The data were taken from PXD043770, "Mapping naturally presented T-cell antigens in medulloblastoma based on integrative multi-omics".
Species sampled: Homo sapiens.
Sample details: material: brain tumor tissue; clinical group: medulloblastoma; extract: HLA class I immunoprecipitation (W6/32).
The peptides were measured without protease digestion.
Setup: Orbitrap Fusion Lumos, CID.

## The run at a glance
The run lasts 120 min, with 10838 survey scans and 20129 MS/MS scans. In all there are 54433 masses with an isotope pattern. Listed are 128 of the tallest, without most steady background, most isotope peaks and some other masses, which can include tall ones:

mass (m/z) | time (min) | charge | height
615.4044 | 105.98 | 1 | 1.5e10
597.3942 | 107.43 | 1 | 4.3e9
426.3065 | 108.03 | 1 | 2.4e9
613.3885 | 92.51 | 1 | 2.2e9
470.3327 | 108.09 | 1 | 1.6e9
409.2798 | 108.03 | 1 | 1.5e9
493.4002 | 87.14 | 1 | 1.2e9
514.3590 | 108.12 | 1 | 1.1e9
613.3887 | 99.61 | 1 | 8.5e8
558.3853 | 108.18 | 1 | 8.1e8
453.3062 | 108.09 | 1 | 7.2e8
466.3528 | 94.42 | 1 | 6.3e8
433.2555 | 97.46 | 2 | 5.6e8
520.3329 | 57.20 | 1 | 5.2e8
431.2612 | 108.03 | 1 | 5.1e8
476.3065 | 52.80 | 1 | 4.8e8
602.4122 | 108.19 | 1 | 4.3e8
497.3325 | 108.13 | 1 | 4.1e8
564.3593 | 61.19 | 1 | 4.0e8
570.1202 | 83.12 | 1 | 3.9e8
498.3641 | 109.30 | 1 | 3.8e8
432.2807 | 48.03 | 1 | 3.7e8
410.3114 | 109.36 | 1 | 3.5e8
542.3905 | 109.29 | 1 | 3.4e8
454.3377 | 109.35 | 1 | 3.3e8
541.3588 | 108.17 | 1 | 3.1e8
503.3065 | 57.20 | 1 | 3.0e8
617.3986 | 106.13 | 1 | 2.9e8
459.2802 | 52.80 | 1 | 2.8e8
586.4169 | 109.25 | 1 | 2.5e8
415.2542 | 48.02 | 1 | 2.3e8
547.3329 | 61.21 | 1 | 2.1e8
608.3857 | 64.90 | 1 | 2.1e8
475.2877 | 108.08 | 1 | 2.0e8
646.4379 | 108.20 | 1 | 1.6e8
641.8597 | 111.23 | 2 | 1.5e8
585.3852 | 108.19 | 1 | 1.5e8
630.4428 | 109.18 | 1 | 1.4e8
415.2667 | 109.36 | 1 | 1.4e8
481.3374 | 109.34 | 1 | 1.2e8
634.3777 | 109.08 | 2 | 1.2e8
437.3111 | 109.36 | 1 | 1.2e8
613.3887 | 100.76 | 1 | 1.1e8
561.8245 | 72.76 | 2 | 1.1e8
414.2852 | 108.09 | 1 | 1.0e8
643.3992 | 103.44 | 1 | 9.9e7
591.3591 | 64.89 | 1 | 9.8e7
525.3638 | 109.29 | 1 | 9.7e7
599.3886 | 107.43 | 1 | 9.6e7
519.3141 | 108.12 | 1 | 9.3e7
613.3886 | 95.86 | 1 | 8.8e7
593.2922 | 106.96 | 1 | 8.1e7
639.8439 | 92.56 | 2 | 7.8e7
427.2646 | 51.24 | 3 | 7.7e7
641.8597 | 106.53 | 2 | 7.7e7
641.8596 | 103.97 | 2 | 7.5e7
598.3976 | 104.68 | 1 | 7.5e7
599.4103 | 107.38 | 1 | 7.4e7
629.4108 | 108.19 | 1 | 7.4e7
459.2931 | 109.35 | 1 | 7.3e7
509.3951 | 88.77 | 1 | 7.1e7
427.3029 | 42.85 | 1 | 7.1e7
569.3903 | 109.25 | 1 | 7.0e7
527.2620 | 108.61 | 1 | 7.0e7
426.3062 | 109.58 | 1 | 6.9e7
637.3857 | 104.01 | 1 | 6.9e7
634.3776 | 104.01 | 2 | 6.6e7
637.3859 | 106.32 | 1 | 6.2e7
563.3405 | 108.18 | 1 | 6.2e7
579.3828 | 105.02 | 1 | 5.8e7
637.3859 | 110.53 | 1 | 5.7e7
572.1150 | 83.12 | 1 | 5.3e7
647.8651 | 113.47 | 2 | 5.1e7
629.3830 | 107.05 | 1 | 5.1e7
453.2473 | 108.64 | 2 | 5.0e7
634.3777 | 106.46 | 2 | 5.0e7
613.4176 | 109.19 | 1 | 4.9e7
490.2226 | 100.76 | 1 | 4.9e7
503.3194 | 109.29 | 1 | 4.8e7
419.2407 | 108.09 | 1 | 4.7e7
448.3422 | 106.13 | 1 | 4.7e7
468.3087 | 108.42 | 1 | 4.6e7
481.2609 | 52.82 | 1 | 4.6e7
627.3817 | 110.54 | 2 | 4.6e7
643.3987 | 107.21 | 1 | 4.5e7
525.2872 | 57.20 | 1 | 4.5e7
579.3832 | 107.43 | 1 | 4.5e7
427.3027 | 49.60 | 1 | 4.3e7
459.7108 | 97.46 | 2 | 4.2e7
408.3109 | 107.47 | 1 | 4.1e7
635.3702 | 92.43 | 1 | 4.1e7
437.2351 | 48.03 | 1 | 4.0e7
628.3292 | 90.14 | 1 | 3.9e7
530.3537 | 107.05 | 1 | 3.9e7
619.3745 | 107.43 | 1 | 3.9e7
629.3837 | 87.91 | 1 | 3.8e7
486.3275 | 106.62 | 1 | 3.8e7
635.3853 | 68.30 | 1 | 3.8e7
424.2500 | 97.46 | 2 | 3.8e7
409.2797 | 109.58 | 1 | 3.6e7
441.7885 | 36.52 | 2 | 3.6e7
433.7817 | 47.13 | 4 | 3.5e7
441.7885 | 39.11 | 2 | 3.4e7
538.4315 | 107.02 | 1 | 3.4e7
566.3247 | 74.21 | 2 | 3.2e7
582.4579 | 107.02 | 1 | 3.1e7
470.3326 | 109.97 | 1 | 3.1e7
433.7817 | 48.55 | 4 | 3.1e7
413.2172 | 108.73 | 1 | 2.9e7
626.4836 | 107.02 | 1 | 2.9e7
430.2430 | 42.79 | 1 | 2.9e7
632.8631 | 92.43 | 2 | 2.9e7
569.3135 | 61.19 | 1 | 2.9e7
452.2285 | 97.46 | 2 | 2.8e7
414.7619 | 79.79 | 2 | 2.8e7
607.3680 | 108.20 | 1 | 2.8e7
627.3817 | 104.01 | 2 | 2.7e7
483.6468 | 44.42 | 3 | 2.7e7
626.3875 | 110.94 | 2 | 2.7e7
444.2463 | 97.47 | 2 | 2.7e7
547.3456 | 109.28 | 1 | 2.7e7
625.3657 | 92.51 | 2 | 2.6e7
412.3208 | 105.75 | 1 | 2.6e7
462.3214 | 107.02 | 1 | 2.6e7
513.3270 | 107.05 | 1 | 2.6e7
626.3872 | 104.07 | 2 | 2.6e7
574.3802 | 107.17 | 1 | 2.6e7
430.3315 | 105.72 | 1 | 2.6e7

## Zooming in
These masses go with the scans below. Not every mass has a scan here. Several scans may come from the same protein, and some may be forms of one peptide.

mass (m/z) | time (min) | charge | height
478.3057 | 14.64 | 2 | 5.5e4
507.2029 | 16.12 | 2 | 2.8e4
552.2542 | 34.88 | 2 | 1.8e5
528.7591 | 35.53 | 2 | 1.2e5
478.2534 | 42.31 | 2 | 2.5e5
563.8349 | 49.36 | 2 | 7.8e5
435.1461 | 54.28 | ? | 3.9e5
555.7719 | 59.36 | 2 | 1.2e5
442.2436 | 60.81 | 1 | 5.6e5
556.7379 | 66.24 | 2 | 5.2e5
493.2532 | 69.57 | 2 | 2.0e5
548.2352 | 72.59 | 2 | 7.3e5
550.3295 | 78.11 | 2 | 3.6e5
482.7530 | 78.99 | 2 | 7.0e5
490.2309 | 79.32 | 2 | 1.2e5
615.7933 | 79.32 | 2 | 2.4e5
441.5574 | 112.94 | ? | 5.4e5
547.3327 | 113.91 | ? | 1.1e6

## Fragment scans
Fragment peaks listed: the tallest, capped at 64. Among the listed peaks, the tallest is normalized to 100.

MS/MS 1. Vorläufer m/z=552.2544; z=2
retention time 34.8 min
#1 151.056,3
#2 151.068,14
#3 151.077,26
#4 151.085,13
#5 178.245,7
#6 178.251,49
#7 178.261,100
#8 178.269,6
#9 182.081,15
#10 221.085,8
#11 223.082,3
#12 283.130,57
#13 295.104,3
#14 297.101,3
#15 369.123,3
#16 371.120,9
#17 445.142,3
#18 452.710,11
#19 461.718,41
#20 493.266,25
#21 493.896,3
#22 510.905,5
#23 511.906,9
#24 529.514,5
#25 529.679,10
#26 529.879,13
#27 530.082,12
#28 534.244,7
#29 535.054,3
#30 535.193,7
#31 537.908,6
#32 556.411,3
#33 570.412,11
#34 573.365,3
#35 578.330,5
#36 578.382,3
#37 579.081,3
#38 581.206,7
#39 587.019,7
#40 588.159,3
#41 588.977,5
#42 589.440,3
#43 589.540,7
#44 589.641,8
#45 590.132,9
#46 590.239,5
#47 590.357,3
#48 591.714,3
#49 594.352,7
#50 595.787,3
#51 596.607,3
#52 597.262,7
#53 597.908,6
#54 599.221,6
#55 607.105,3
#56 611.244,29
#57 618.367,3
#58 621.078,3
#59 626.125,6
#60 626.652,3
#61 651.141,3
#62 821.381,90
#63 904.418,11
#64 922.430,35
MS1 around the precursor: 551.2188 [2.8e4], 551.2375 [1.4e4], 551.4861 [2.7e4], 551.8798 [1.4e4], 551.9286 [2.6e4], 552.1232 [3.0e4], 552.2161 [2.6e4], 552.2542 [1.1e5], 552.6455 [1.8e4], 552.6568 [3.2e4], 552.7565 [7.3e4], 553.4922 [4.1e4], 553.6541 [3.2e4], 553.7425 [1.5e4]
Call: THQEDPITY [strong]
From: Helicase MOV-10 (MOV10, Q9HCE1)
Fragment annotation: 182.081 [y1 +Y]; 283.130 [y2 +T]; 493.266 [y4 +PI]; 611.244 [b5]; 821.381 [b7 +PI]; 922.430 [b8 +T]; 461.718 [b8++]; 904.418 [b8-H2O]; 452.710 [b8-H2O++]

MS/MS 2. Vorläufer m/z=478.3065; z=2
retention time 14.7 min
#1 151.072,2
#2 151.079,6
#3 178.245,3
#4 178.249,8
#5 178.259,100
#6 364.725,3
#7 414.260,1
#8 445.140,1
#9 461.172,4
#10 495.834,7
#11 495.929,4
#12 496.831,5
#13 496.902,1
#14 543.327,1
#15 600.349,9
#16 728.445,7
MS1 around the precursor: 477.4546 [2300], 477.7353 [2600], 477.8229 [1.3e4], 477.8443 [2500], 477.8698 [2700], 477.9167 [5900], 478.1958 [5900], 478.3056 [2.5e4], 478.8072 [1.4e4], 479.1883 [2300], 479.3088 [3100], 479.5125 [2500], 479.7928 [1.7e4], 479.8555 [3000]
Call: KVKGPALSR [strong]
From: Gamma-interferon-inducible protein 16 (IFI16, Q16666)
Fragment annotation: 543.327 [y5]; 600.349 [y6 +G]; 728.445 [y7 +K]; 364.725 [y7++]; 414.260 [y8++ +V]

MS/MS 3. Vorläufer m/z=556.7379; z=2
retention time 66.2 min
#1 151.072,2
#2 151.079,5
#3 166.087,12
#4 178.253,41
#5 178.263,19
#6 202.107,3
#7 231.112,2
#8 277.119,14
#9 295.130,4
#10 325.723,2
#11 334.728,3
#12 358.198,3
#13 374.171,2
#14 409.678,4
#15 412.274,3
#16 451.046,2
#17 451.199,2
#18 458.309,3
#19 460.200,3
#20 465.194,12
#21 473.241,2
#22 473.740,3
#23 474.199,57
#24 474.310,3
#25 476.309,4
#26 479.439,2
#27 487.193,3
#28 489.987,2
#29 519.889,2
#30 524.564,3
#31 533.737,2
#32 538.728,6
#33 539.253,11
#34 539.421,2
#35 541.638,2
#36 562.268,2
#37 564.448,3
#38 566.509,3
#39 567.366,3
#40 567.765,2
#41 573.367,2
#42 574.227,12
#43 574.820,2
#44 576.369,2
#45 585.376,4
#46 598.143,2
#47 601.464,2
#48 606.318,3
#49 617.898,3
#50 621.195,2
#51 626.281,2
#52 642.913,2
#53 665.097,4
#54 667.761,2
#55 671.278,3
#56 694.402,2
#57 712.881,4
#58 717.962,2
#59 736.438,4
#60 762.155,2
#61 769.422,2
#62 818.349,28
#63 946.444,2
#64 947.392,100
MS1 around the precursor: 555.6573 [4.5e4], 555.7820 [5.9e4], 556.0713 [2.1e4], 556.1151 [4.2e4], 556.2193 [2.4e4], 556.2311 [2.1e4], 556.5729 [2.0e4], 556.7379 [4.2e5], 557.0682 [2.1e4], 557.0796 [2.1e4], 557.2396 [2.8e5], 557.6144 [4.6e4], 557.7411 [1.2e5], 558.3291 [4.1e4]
Call: SHFDSPFEF [very strong]
From: DnaJ homolog subfamily B member 6 (DNAJB6, O75190)
Fragment annotation: 166.087 [y1 +F]; 295.130 [y2 +E]; 539.253 [y4 +PF]; 626.281 [y5 +S]; 487.193 [b4]; 574.227 [b5 +S]; 671.278 [b6 +P]; 818.349 [b7 +F]; 409.678 [b7++]; 947.392 [b8 +E]; 474.199 [b8++]; 277.119 [y2-H2O]; 465.194 [b8-H2O++]; 374.171 [internal-PFE]

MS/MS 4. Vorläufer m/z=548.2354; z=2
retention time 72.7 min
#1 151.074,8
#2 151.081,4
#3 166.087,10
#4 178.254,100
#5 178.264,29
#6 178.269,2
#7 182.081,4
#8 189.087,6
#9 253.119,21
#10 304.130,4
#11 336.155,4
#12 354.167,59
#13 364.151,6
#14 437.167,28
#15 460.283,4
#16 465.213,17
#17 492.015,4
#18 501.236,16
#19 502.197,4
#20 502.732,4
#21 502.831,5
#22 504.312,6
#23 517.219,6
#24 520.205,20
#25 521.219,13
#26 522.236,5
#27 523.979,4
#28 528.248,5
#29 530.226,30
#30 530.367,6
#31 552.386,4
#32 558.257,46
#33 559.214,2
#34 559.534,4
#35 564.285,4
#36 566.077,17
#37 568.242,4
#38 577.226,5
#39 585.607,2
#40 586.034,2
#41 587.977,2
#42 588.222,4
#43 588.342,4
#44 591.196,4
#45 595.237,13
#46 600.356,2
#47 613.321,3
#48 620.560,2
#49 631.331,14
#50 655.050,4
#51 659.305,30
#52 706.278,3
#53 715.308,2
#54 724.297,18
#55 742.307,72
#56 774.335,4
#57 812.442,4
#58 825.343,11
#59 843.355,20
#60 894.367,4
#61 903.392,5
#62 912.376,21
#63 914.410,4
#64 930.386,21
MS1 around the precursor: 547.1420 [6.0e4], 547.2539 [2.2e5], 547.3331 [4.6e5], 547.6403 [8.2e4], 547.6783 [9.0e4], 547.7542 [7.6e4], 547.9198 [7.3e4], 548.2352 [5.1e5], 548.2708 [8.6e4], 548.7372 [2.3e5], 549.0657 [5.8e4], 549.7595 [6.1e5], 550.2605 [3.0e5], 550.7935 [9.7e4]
Call: SSFDTGFTSF [very strong]
From: DnaJ homolog subfamily B member 6 (DNAJB6, O75190)
Fragment annotation: 166.087 [y1 +F]; 253.119 [y2 +S]; 354.167 [y3 +T]; 501.236 [y4 +F]; 558.257 [y5 +G]; 659.305 [y6 +T]; 774.335 [y7 +D]; 437.167 [b4]; 595.237 [b6 +TG]; 742.307 [b7 +F]; 843.355 [b8 +T]; 930.386 [b9 +S]; 336.155 [y3-H2O]; 903.392 [y8-H2O]; 304.130 [b3-H2O]; 520.205 [b5-H2O]; 577.226 [b6-H2O]; 724.297 [b7-H2O]; 825.343 [b8-H2O]; 912.376 [b9-H2O]; 189.087 [internal-TS]; 364.151 [internal-FDT]

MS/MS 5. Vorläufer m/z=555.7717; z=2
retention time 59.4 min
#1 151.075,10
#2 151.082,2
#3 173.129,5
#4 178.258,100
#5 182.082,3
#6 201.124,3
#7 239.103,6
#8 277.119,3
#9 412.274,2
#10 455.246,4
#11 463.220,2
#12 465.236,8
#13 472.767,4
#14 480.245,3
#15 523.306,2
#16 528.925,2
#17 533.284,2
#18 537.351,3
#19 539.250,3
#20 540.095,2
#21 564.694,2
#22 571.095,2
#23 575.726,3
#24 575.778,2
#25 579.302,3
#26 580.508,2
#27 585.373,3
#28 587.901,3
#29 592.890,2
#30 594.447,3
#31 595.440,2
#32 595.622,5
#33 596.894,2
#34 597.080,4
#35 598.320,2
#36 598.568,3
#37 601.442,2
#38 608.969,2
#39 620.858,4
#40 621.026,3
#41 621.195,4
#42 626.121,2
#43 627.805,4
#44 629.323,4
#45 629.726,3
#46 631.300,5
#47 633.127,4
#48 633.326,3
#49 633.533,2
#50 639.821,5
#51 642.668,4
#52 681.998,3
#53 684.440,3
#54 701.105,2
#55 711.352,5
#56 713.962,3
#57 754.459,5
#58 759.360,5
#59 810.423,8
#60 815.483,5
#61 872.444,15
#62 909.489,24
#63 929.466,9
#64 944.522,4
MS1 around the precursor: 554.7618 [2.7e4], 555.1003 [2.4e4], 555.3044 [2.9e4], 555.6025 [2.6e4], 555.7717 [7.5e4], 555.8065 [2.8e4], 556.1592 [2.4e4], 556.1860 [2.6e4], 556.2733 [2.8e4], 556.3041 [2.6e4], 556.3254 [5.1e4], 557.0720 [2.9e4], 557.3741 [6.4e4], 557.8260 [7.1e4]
Call: AHFFQQLGY [very strong]
From: Matrix remodeling-associated protein 8 (MXRA8, Q9BRK3)
Fragment annotation: 182.082 [y1 +Y]; 239.103 [y2 +G]; 480.245 [y4 +QL]; 631.300 [b5]; 759.360 [b6 +Q]; 872.444 [b7 +L]; 929.466 [b8 +G]; 465.236 [b8++]; 463.220 [y4-NH3]
Probable second peptide in the scan: TVVVRIM[Oxidation]EF [z=2] - 201.124 [b2]; 711.352 [y5]; 810.423 [y6]; 815.483 [b7]; 909.489 [y7]; 944.522 [b8]

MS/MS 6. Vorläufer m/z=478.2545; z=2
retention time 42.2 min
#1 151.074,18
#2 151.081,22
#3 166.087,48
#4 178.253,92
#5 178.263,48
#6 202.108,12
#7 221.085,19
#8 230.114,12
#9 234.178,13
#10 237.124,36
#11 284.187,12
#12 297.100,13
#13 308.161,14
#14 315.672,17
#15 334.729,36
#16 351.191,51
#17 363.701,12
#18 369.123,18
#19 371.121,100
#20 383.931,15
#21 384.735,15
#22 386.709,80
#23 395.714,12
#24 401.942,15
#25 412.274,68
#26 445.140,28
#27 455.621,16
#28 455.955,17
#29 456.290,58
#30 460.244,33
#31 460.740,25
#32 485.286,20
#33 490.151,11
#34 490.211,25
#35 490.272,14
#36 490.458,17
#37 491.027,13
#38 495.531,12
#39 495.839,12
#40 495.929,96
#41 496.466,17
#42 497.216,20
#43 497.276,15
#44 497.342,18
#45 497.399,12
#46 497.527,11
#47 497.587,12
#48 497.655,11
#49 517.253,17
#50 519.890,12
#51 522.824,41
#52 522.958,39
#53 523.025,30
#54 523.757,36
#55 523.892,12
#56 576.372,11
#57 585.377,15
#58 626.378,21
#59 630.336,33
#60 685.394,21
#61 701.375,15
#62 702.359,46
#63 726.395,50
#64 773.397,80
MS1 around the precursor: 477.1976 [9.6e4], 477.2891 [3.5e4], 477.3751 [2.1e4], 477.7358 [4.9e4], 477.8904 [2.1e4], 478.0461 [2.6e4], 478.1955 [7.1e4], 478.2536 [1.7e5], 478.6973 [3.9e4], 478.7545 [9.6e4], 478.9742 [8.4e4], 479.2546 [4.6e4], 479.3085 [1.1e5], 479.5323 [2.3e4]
Call: QTPAHIAAF [very strong]
From: Ankyrin repeat domain-containing protein 10 (ANKRD10, Q9NXR5)
Fragment annotation: 166.087 [y1 +F]; 237.124 [y2 +A]; 308.161 [y3 +A]; 726.395 [y7]; 363.701 [y7++]; 230.114 [b2 +QT]; 395.714 [b8++]; 517.253 [b5-H2O]; 630.336 [b6-H2O]; 315.672 [b6-H2O++]; 701.375 [b7-H2O]; 702.359 [b7-NH3]; 351.191 [b7-H2O++]; 773.397 [b8-NH3]; 386.709 [b8-H2O++]

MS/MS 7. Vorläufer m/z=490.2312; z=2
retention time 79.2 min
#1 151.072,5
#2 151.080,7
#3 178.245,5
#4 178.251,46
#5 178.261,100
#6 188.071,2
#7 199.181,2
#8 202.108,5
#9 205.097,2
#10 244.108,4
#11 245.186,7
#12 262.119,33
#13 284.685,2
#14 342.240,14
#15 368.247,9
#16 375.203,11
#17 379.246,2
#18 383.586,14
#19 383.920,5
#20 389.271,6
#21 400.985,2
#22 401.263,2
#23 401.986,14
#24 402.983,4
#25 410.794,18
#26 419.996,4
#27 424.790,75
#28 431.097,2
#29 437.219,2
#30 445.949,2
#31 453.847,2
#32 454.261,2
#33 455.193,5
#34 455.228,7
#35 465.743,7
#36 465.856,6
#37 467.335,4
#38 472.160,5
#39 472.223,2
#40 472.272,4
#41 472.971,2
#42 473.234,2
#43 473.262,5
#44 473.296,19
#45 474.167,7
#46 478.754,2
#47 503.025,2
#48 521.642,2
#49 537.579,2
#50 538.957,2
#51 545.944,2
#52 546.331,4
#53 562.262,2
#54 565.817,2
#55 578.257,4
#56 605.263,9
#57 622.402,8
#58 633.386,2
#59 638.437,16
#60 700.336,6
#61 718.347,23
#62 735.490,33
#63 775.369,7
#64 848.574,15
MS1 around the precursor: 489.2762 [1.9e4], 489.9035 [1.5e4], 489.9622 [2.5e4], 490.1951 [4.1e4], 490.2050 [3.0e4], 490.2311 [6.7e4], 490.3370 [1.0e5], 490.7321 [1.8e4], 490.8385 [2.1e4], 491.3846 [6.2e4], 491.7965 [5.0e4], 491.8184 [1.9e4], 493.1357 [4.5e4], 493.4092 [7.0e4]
Call: DTAGM[Oxidation]ILGW [strong]
From: Presenilin-associated rhomboid-like protein, mitochondrial (PARL, Q9H300)
Fragment annotation: 205.097 [y1 +W]; 262.119 [y2 +G]; 375.203 [y3 +L]; 605.263 [b6]; 718.347 [b7 +L]; 775.369 [b8 +G]; 244.108 [y2-H2O]; 474.167 [b5-H2O]; 700.336 [b7-H2O]

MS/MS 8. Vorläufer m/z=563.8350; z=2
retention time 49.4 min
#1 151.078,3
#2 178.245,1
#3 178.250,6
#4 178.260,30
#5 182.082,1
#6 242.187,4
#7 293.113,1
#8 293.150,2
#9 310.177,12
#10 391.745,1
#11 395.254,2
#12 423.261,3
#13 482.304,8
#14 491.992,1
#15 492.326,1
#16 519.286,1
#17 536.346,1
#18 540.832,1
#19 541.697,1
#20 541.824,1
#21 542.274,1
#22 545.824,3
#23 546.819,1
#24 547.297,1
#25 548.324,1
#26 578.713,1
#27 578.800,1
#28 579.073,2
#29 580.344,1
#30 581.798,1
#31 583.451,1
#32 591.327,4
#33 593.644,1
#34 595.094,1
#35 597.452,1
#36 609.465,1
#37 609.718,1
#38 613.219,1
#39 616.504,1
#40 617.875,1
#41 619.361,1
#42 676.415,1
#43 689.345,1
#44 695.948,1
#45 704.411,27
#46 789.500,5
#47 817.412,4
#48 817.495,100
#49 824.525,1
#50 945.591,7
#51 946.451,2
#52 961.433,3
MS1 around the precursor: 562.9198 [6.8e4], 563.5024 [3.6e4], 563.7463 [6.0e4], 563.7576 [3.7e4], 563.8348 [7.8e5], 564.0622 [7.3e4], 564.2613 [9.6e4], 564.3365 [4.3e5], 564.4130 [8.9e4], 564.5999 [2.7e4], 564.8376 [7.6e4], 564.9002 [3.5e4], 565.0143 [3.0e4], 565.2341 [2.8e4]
Call: GRYTILIKY [moderate] or RITGYIIKY [very weak]
More than one sequence is compatible with the scan.
From: Filamin-A (FLNA, P21333), if the peptide is right
Fragment annotation for the leading candidate: 182.082 [y1 +Y]; 310.177 [y2 +K]; 423.261 [y3 +I]; 536.346 [y4 +L]; 591.327 [b5]; 704.411 [b6 +L]; 817.495 [b7 +I]; 945.591 [b8 +K]; 293.150 [y2-NH3]; 676.415 [a6]; 789.500 [a7]; 242.187 [internal-IK]

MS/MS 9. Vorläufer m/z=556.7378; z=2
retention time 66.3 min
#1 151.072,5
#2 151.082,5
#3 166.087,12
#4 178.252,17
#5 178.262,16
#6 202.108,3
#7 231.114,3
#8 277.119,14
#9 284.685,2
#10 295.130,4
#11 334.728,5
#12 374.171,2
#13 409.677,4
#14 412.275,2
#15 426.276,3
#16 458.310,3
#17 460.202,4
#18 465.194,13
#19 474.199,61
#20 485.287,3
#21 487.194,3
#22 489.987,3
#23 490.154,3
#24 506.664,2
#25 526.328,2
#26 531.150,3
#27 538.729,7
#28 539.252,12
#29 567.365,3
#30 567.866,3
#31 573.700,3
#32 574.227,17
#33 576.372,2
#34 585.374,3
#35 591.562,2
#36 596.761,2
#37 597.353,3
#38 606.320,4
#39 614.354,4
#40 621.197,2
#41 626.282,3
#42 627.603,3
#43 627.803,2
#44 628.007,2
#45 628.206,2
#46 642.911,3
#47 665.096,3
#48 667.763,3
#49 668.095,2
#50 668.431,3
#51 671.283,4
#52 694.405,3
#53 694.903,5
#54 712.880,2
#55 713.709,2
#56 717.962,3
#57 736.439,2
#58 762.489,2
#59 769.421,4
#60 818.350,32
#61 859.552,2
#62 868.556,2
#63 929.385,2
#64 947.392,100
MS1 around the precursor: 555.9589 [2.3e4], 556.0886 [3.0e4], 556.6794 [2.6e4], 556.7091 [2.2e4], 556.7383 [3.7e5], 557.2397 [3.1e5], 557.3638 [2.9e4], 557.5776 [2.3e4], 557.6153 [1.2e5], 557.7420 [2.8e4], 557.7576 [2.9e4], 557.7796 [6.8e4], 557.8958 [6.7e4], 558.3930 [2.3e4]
Same precursor as scan 3 and at about the same time. Shared peaks include that scan's b7, b7++, b8, b8++, y1, y2, y4 and y5.
Call: SHFDSPFEF [very strong]
From: DnaJ homolog subfamily B member 6 (DNAJB6, O75190)
Fragment annotation: 166.087 [y1 +F]; 295.130 [y2 +E]; 539.252 [y4 +PF]; 626.282 [y5 +S]; 487.194 [b4]; 574.227 [b5 +S]; 671.283 [b6 +P]; 818.350 [b7 +F]; 409.677 [b7++]; 947.392 [b8 +E]; 474.199 [b8++]; 277.119 [y2-H2O]; 929.385 [b8-H2O]; 465.194 [b8-H2O++]; 374.171 [internal-PFE]

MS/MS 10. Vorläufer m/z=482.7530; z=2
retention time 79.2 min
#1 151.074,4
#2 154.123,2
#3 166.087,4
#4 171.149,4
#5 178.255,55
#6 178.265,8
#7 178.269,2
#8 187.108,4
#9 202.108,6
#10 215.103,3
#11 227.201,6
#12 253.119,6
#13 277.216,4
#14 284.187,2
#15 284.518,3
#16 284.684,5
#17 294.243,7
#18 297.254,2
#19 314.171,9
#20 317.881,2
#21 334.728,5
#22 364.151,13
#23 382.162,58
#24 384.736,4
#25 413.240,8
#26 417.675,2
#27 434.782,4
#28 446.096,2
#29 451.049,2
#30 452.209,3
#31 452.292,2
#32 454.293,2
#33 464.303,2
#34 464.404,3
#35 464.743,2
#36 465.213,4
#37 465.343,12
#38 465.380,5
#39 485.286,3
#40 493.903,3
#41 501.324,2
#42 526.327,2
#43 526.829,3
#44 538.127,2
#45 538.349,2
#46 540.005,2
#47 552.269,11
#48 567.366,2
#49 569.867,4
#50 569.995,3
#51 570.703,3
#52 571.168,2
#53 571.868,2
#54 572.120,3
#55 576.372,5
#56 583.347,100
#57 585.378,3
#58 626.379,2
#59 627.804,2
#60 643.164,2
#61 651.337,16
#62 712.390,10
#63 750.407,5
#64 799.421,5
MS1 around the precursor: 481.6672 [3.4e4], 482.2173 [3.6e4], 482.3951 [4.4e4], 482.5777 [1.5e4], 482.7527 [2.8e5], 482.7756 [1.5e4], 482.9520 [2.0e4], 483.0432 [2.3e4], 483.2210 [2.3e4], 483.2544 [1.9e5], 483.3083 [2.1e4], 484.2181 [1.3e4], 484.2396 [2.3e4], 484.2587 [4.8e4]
Call: DVVVGLESF [very strong]
From: Elongator complex protein 4 (ELP4, Q96EB1)
Fragment annotation: 166.087 [y1 +F]; 253.119 [y2 +S]; 382.162 [y3 +E]; 552.269 [y5 +GL]; 651.337 [y6 +V]; 750.407 [y7 +V]; 215.103 [b2 +DV]; 314.171 [b3 +V]; 413.240 [b4 +V]; 583.347 [b6 +GL]; 712.390 [b7 +E]; 799.421 [b8 +S]; 364.151 [y3-H2O]; 187.108 [a2]

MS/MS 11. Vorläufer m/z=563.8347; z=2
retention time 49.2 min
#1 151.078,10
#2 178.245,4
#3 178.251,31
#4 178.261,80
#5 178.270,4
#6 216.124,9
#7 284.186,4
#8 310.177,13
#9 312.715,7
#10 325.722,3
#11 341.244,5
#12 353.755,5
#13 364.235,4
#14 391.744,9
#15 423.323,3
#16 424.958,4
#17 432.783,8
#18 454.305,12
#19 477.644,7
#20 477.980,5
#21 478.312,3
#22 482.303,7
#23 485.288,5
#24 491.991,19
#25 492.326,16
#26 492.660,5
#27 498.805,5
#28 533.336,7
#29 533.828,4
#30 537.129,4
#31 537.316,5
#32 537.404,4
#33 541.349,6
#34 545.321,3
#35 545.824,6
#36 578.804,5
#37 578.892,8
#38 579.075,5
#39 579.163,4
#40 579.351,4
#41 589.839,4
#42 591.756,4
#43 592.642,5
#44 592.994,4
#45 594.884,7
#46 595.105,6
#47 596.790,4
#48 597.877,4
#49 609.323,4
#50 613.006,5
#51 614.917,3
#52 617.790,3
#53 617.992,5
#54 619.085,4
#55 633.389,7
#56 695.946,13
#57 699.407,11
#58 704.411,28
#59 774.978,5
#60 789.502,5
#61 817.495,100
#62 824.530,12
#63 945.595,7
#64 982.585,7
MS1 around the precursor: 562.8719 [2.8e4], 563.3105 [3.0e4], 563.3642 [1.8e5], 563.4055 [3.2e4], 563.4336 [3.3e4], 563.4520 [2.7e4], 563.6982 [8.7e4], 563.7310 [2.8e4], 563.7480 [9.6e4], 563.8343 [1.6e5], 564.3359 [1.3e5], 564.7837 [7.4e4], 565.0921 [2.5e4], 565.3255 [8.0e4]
Call: RITGYIIKY [moderate] or GRYTILIKY [very weak]
More than one sequence is compatible with the scan.
From: Fibronectin (FN1, P02751), if the peptide is right
Fragment annotation for the leading candidate: 310.177 [y2 +KY]; 699.407 [y5 +YII]; 704.411 [b6]; 817.495 [b7 +I]; 945.595 [b8 +K]; 789.502 [a7]

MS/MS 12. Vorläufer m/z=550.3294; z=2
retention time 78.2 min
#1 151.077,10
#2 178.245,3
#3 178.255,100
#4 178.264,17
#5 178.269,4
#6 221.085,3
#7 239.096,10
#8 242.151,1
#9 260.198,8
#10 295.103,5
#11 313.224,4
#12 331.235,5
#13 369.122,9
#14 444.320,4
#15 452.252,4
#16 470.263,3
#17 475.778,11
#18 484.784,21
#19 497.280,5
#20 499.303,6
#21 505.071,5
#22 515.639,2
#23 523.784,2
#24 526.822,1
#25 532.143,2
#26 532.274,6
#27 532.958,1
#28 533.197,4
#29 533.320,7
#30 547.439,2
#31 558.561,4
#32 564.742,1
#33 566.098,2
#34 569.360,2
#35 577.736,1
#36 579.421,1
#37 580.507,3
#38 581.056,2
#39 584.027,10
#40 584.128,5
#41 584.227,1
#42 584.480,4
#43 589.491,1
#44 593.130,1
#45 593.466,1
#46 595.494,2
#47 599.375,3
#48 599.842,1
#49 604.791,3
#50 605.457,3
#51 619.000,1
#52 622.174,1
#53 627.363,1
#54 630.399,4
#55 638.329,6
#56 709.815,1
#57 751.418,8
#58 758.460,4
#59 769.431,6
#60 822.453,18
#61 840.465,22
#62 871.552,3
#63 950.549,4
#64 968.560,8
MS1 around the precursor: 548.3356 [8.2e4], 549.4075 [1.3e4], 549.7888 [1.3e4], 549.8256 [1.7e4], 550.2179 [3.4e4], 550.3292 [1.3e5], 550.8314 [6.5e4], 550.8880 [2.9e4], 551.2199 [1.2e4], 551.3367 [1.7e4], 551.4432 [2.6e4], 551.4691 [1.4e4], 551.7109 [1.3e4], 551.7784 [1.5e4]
Call: EVIQWLAKL [very strong]
From: Cyclin-I (CCNI, Q14094)
Fragment annotation: 260.198 [y2 +KL]; 331.235 [y3 +A]; 444.320 [y4 +L]; 630.399 [y5 +W]; 758.460 [y6 +Q]; 871.552 [y7 +I]; 470.263 [b4]; 769.431 [b6 +WL]; 840.465 [b7 +A]; 968.560 [b8 +K]; 484.784 [b8++]; 313.224 [y3-H2O]; 452.252 [b4-H2O]; 638.329 [b5-H2O]; 751.418 [b6-H2O]; 822.453 [b7-H2O]; 950.549 [b8-H2O]; 475.778 [b8-H2O++]; 499.303 [internal-WLAK]

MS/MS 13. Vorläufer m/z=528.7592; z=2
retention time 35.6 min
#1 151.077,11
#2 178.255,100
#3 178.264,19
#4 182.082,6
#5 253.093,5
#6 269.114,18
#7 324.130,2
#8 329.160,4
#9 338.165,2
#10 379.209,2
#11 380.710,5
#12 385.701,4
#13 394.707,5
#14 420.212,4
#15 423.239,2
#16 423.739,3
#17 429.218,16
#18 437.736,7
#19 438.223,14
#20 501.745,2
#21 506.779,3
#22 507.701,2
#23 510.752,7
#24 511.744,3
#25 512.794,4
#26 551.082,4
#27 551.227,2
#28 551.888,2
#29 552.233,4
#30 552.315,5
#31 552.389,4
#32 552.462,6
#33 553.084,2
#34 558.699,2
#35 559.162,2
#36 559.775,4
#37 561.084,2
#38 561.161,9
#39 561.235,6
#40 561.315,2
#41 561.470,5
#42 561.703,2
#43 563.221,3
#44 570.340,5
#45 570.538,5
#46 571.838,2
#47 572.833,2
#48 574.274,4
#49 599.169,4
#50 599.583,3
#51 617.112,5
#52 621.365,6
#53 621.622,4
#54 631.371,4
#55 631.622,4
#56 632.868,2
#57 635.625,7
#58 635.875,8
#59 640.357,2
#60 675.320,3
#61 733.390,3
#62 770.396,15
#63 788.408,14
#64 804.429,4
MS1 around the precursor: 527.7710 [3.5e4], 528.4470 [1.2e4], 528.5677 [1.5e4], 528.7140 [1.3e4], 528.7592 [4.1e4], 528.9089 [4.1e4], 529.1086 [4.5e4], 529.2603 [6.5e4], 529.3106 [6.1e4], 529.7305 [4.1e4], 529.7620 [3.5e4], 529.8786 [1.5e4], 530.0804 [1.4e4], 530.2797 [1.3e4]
Call: DHALHTISY [very strong]
From: Amyloid-beta A4 precursor protein-binding family A member 3 (APBA3, O96018)
Fragment annotation: 182.082 [y1 +Y]; 269.114 [y2 +S]; 733.390 [y6]; 804.429 [y7 +A]; 253.093 [b2 +DH]; 324.130 [b3 +A]; 574.274 [b5 +LH]; 675.320 [b6 +T]; 338.165 [b6++]; 788.408 [b7 +I]; 394.707 [b7++]; 438.223 [b8++ +S]; 329.160 [b6-H2O++]; 770.396 [b7-H2O]; 385.701 [b7-H2O++]; 429.218 [b8-H2O++]; 423.239 [internal-ALHT]

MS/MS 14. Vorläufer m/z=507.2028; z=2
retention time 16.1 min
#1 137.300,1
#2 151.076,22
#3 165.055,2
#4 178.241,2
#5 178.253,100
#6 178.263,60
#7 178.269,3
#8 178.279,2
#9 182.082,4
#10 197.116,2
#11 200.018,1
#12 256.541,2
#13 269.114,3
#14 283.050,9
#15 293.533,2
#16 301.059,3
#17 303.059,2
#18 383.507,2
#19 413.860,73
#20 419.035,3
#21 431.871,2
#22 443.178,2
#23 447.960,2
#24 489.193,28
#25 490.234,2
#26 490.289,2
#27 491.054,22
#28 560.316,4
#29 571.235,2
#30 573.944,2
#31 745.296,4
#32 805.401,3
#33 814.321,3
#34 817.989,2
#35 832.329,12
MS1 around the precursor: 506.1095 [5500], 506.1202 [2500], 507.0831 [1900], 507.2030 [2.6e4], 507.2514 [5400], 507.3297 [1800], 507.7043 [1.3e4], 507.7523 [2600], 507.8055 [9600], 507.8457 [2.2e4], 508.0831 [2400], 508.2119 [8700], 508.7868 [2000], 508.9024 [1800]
Call: SHMSQSSSY [strong]
From: Transcription factor 12 (TCF12, Q99081)
Fragment annotation: 182.082 [y1 +Y]; 269.114 [y2 +S]; 443.178 [b4]; 571.235 [b5 +Q]; 745.296 [b7 +SS]; 832.329 [b8 +S]; 814.321 [b8-H2O]

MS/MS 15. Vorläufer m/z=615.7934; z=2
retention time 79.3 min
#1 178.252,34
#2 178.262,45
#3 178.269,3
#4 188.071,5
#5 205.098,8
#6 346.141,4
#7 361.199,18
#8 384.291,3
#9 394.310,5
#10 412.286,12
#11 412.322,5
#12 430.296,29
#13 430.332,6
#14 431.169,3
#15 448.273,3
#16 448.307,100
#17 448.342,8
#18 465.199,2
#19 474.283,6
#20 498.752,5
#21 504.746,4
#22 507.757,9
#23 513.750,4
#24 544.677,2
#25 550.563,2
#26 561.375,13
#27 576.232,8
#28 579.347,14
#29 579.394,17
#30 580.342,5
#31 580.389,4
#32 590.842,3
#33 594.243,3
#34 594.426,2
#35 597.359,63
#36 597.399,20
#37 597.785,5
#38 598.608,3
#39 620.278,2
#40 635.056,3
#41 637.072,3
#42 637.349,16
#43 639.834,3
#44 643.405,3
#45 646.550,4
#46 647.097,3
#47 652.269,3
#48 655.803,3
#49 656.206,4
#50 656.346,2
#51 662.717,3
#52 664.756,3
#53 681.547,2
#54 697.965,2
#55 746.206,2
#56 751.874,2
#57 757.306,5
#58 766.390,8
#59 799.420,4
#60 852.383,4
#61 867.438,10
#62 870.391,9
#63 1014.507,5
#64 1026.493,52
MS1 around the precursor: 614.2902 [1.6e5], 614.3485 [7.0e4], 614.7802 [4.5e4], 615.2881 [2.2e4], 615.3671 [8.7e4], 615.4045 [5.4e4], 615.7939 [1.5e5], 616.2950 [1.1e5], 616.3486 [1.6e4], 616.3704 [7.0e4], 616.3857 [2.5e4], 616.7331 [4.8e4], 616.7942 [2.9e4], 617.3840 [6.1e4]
Call: DTFTEYLRW [very strong]
From: PH domain leucine-rich repeat-containing protein phosphatase 1 (PHLPP1, O60346)
Fragment annotation: 205.098 [y1 +W]; 361.199 [y2 +R]; 474.283 [y3 +L]; 637.349 [y4 +Y]; 766.390 [y5 +E]; 867.438 [y6 +T]; 1014.507 [y7 +F]; 507.757 [y7++]; 465.199 [b4]; 594.243 [b5 +E]; 757.306 [b6 +Y]; 870.391 [b7 +L]; 1026.493 [b8 +R]; 513.750 [b8++]; 498.752 [y7-H2O++]; 346.141 [b3-H2O]; 576.232 [b5-H2O]; 852.383 [b7-H2O]; 504.746 [b8-H2O++]

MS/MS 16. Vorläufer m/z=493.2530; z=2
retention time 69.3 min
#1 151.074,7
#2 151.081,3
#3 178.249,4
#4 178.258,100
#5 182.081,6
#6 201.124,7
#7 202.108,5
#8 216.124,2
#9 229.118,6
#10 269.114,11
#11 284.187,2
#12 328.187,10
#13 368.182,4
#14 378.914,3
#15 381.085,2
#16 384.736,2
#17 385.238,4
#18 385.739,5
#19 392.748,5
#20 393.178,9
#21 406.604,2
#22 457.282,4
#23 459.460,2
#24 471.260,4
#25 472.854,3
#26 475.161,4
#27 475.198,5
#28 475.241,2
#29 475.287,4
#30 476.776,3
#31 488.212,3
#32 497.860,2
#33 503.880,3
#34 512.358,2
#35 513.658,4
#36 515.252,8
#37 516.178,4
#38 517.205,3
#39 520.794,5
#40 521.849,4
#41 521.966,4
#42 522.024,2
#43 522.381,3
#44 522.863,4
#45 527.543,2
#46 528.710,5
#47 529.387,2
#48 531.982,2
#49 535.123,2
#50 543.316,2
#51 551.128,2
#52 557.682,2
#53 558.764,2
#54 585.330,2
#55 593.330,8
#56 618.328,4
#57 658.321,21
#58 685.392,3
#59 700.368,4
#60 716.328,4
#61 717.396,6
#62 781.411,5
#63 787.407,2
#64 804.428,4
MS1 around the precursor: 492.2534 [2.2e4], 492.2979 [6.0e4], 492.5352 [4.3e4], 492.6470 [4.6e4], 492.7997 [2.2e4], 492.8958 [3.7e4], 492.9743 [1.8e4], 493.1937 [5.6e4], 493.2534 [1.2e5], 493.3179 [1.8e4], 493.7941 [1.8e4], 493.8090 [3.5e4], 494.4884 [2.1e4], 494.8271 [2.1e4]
Call: GVISNFVSY [very strong]
From: Presenilin-associated rhomboid-like protein, mitochondrial (PARL, Q9H300)
Fragment annotation: 182.081 [y1 +Y]; 269.114 [y2 +S]; 368.182 [y3 +V]; 515.252 [y4 +F]; 716.328 [y6 +SN]; 471.260 [b5]; 618.328 [b6 +F]; 717.396 [b7 +V]; 804.428 [b8 +S]; 700.368 [b7-NH3]; 787.407 [b8-NH3]
Probable second peptide in the scan: DIVPPASTW [z=2] - 229.118 [b2]; 328.187 [b3]; 393.178 [y3]; 593.330 [b6]; 658.321 [y6]; 781.411 [b8]

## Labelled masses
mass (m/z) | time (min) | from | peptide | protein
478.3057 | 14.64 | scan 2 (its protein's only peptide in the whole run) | KVKGPALSR | IFI16 (rests on one peptide)
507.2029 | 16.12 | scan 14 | SHMSQSSSY | TCF12
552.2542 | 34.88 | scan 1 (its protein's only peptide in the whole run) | THQEDPITY | MOV10 (rests on one peptide)
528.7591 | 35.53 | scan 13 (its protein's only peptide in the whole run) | DHALHTISY | APBA3 (rests on one peptide)
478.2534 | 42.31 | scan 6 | QTPAHIAAF | ANKRD10
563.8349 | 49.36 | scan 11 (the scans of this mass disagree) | RITGYIIKY (uncertain) | FN1, if the peptide is right
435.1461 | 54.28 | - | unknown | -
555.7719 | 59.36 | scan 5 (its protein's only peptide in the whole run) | AHFFQQLGY | MXRA8 (rests on one peptide)
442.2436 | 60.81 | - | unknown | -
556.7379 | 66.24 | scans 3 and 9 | SHFDSPFEF | DNAJB6
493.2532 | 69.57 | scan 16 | GVISNFVSY | PARL
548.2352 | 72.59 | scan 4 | SSFDTGFTSF | DNAJB6
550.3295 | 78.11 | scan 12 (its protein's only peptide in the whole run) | EVIQWLAKL | CCNI (rests on one peptide)
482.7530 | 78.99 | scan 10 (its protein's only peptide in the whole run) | DVVVGLESF | ELP4 (rests on one peptide)
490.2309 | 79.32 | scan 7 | DTAGM[Oxidation]ILGW | PARL
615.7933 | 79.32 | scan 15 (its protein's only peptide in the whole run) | DTFTEYLRW | PHLPP1 (rests on one peptide)
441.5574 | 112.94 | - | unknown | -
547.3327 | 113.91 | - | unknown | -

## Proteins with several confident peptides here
- Scans 3, 4 and 9: 2 peptides of DnaJ homolog subfamily B member 6 (DNAJB6, O75190). These scans cover residues 81-89 and 155-164 of its 326 residues.
- Scans 7 and 16: 2 peptides of Presenilin-associated rhomboid-like protein, mitochondrial (PARL, Q9H300). These scans cover residues 253-261 and 319-327 of its 379 residues.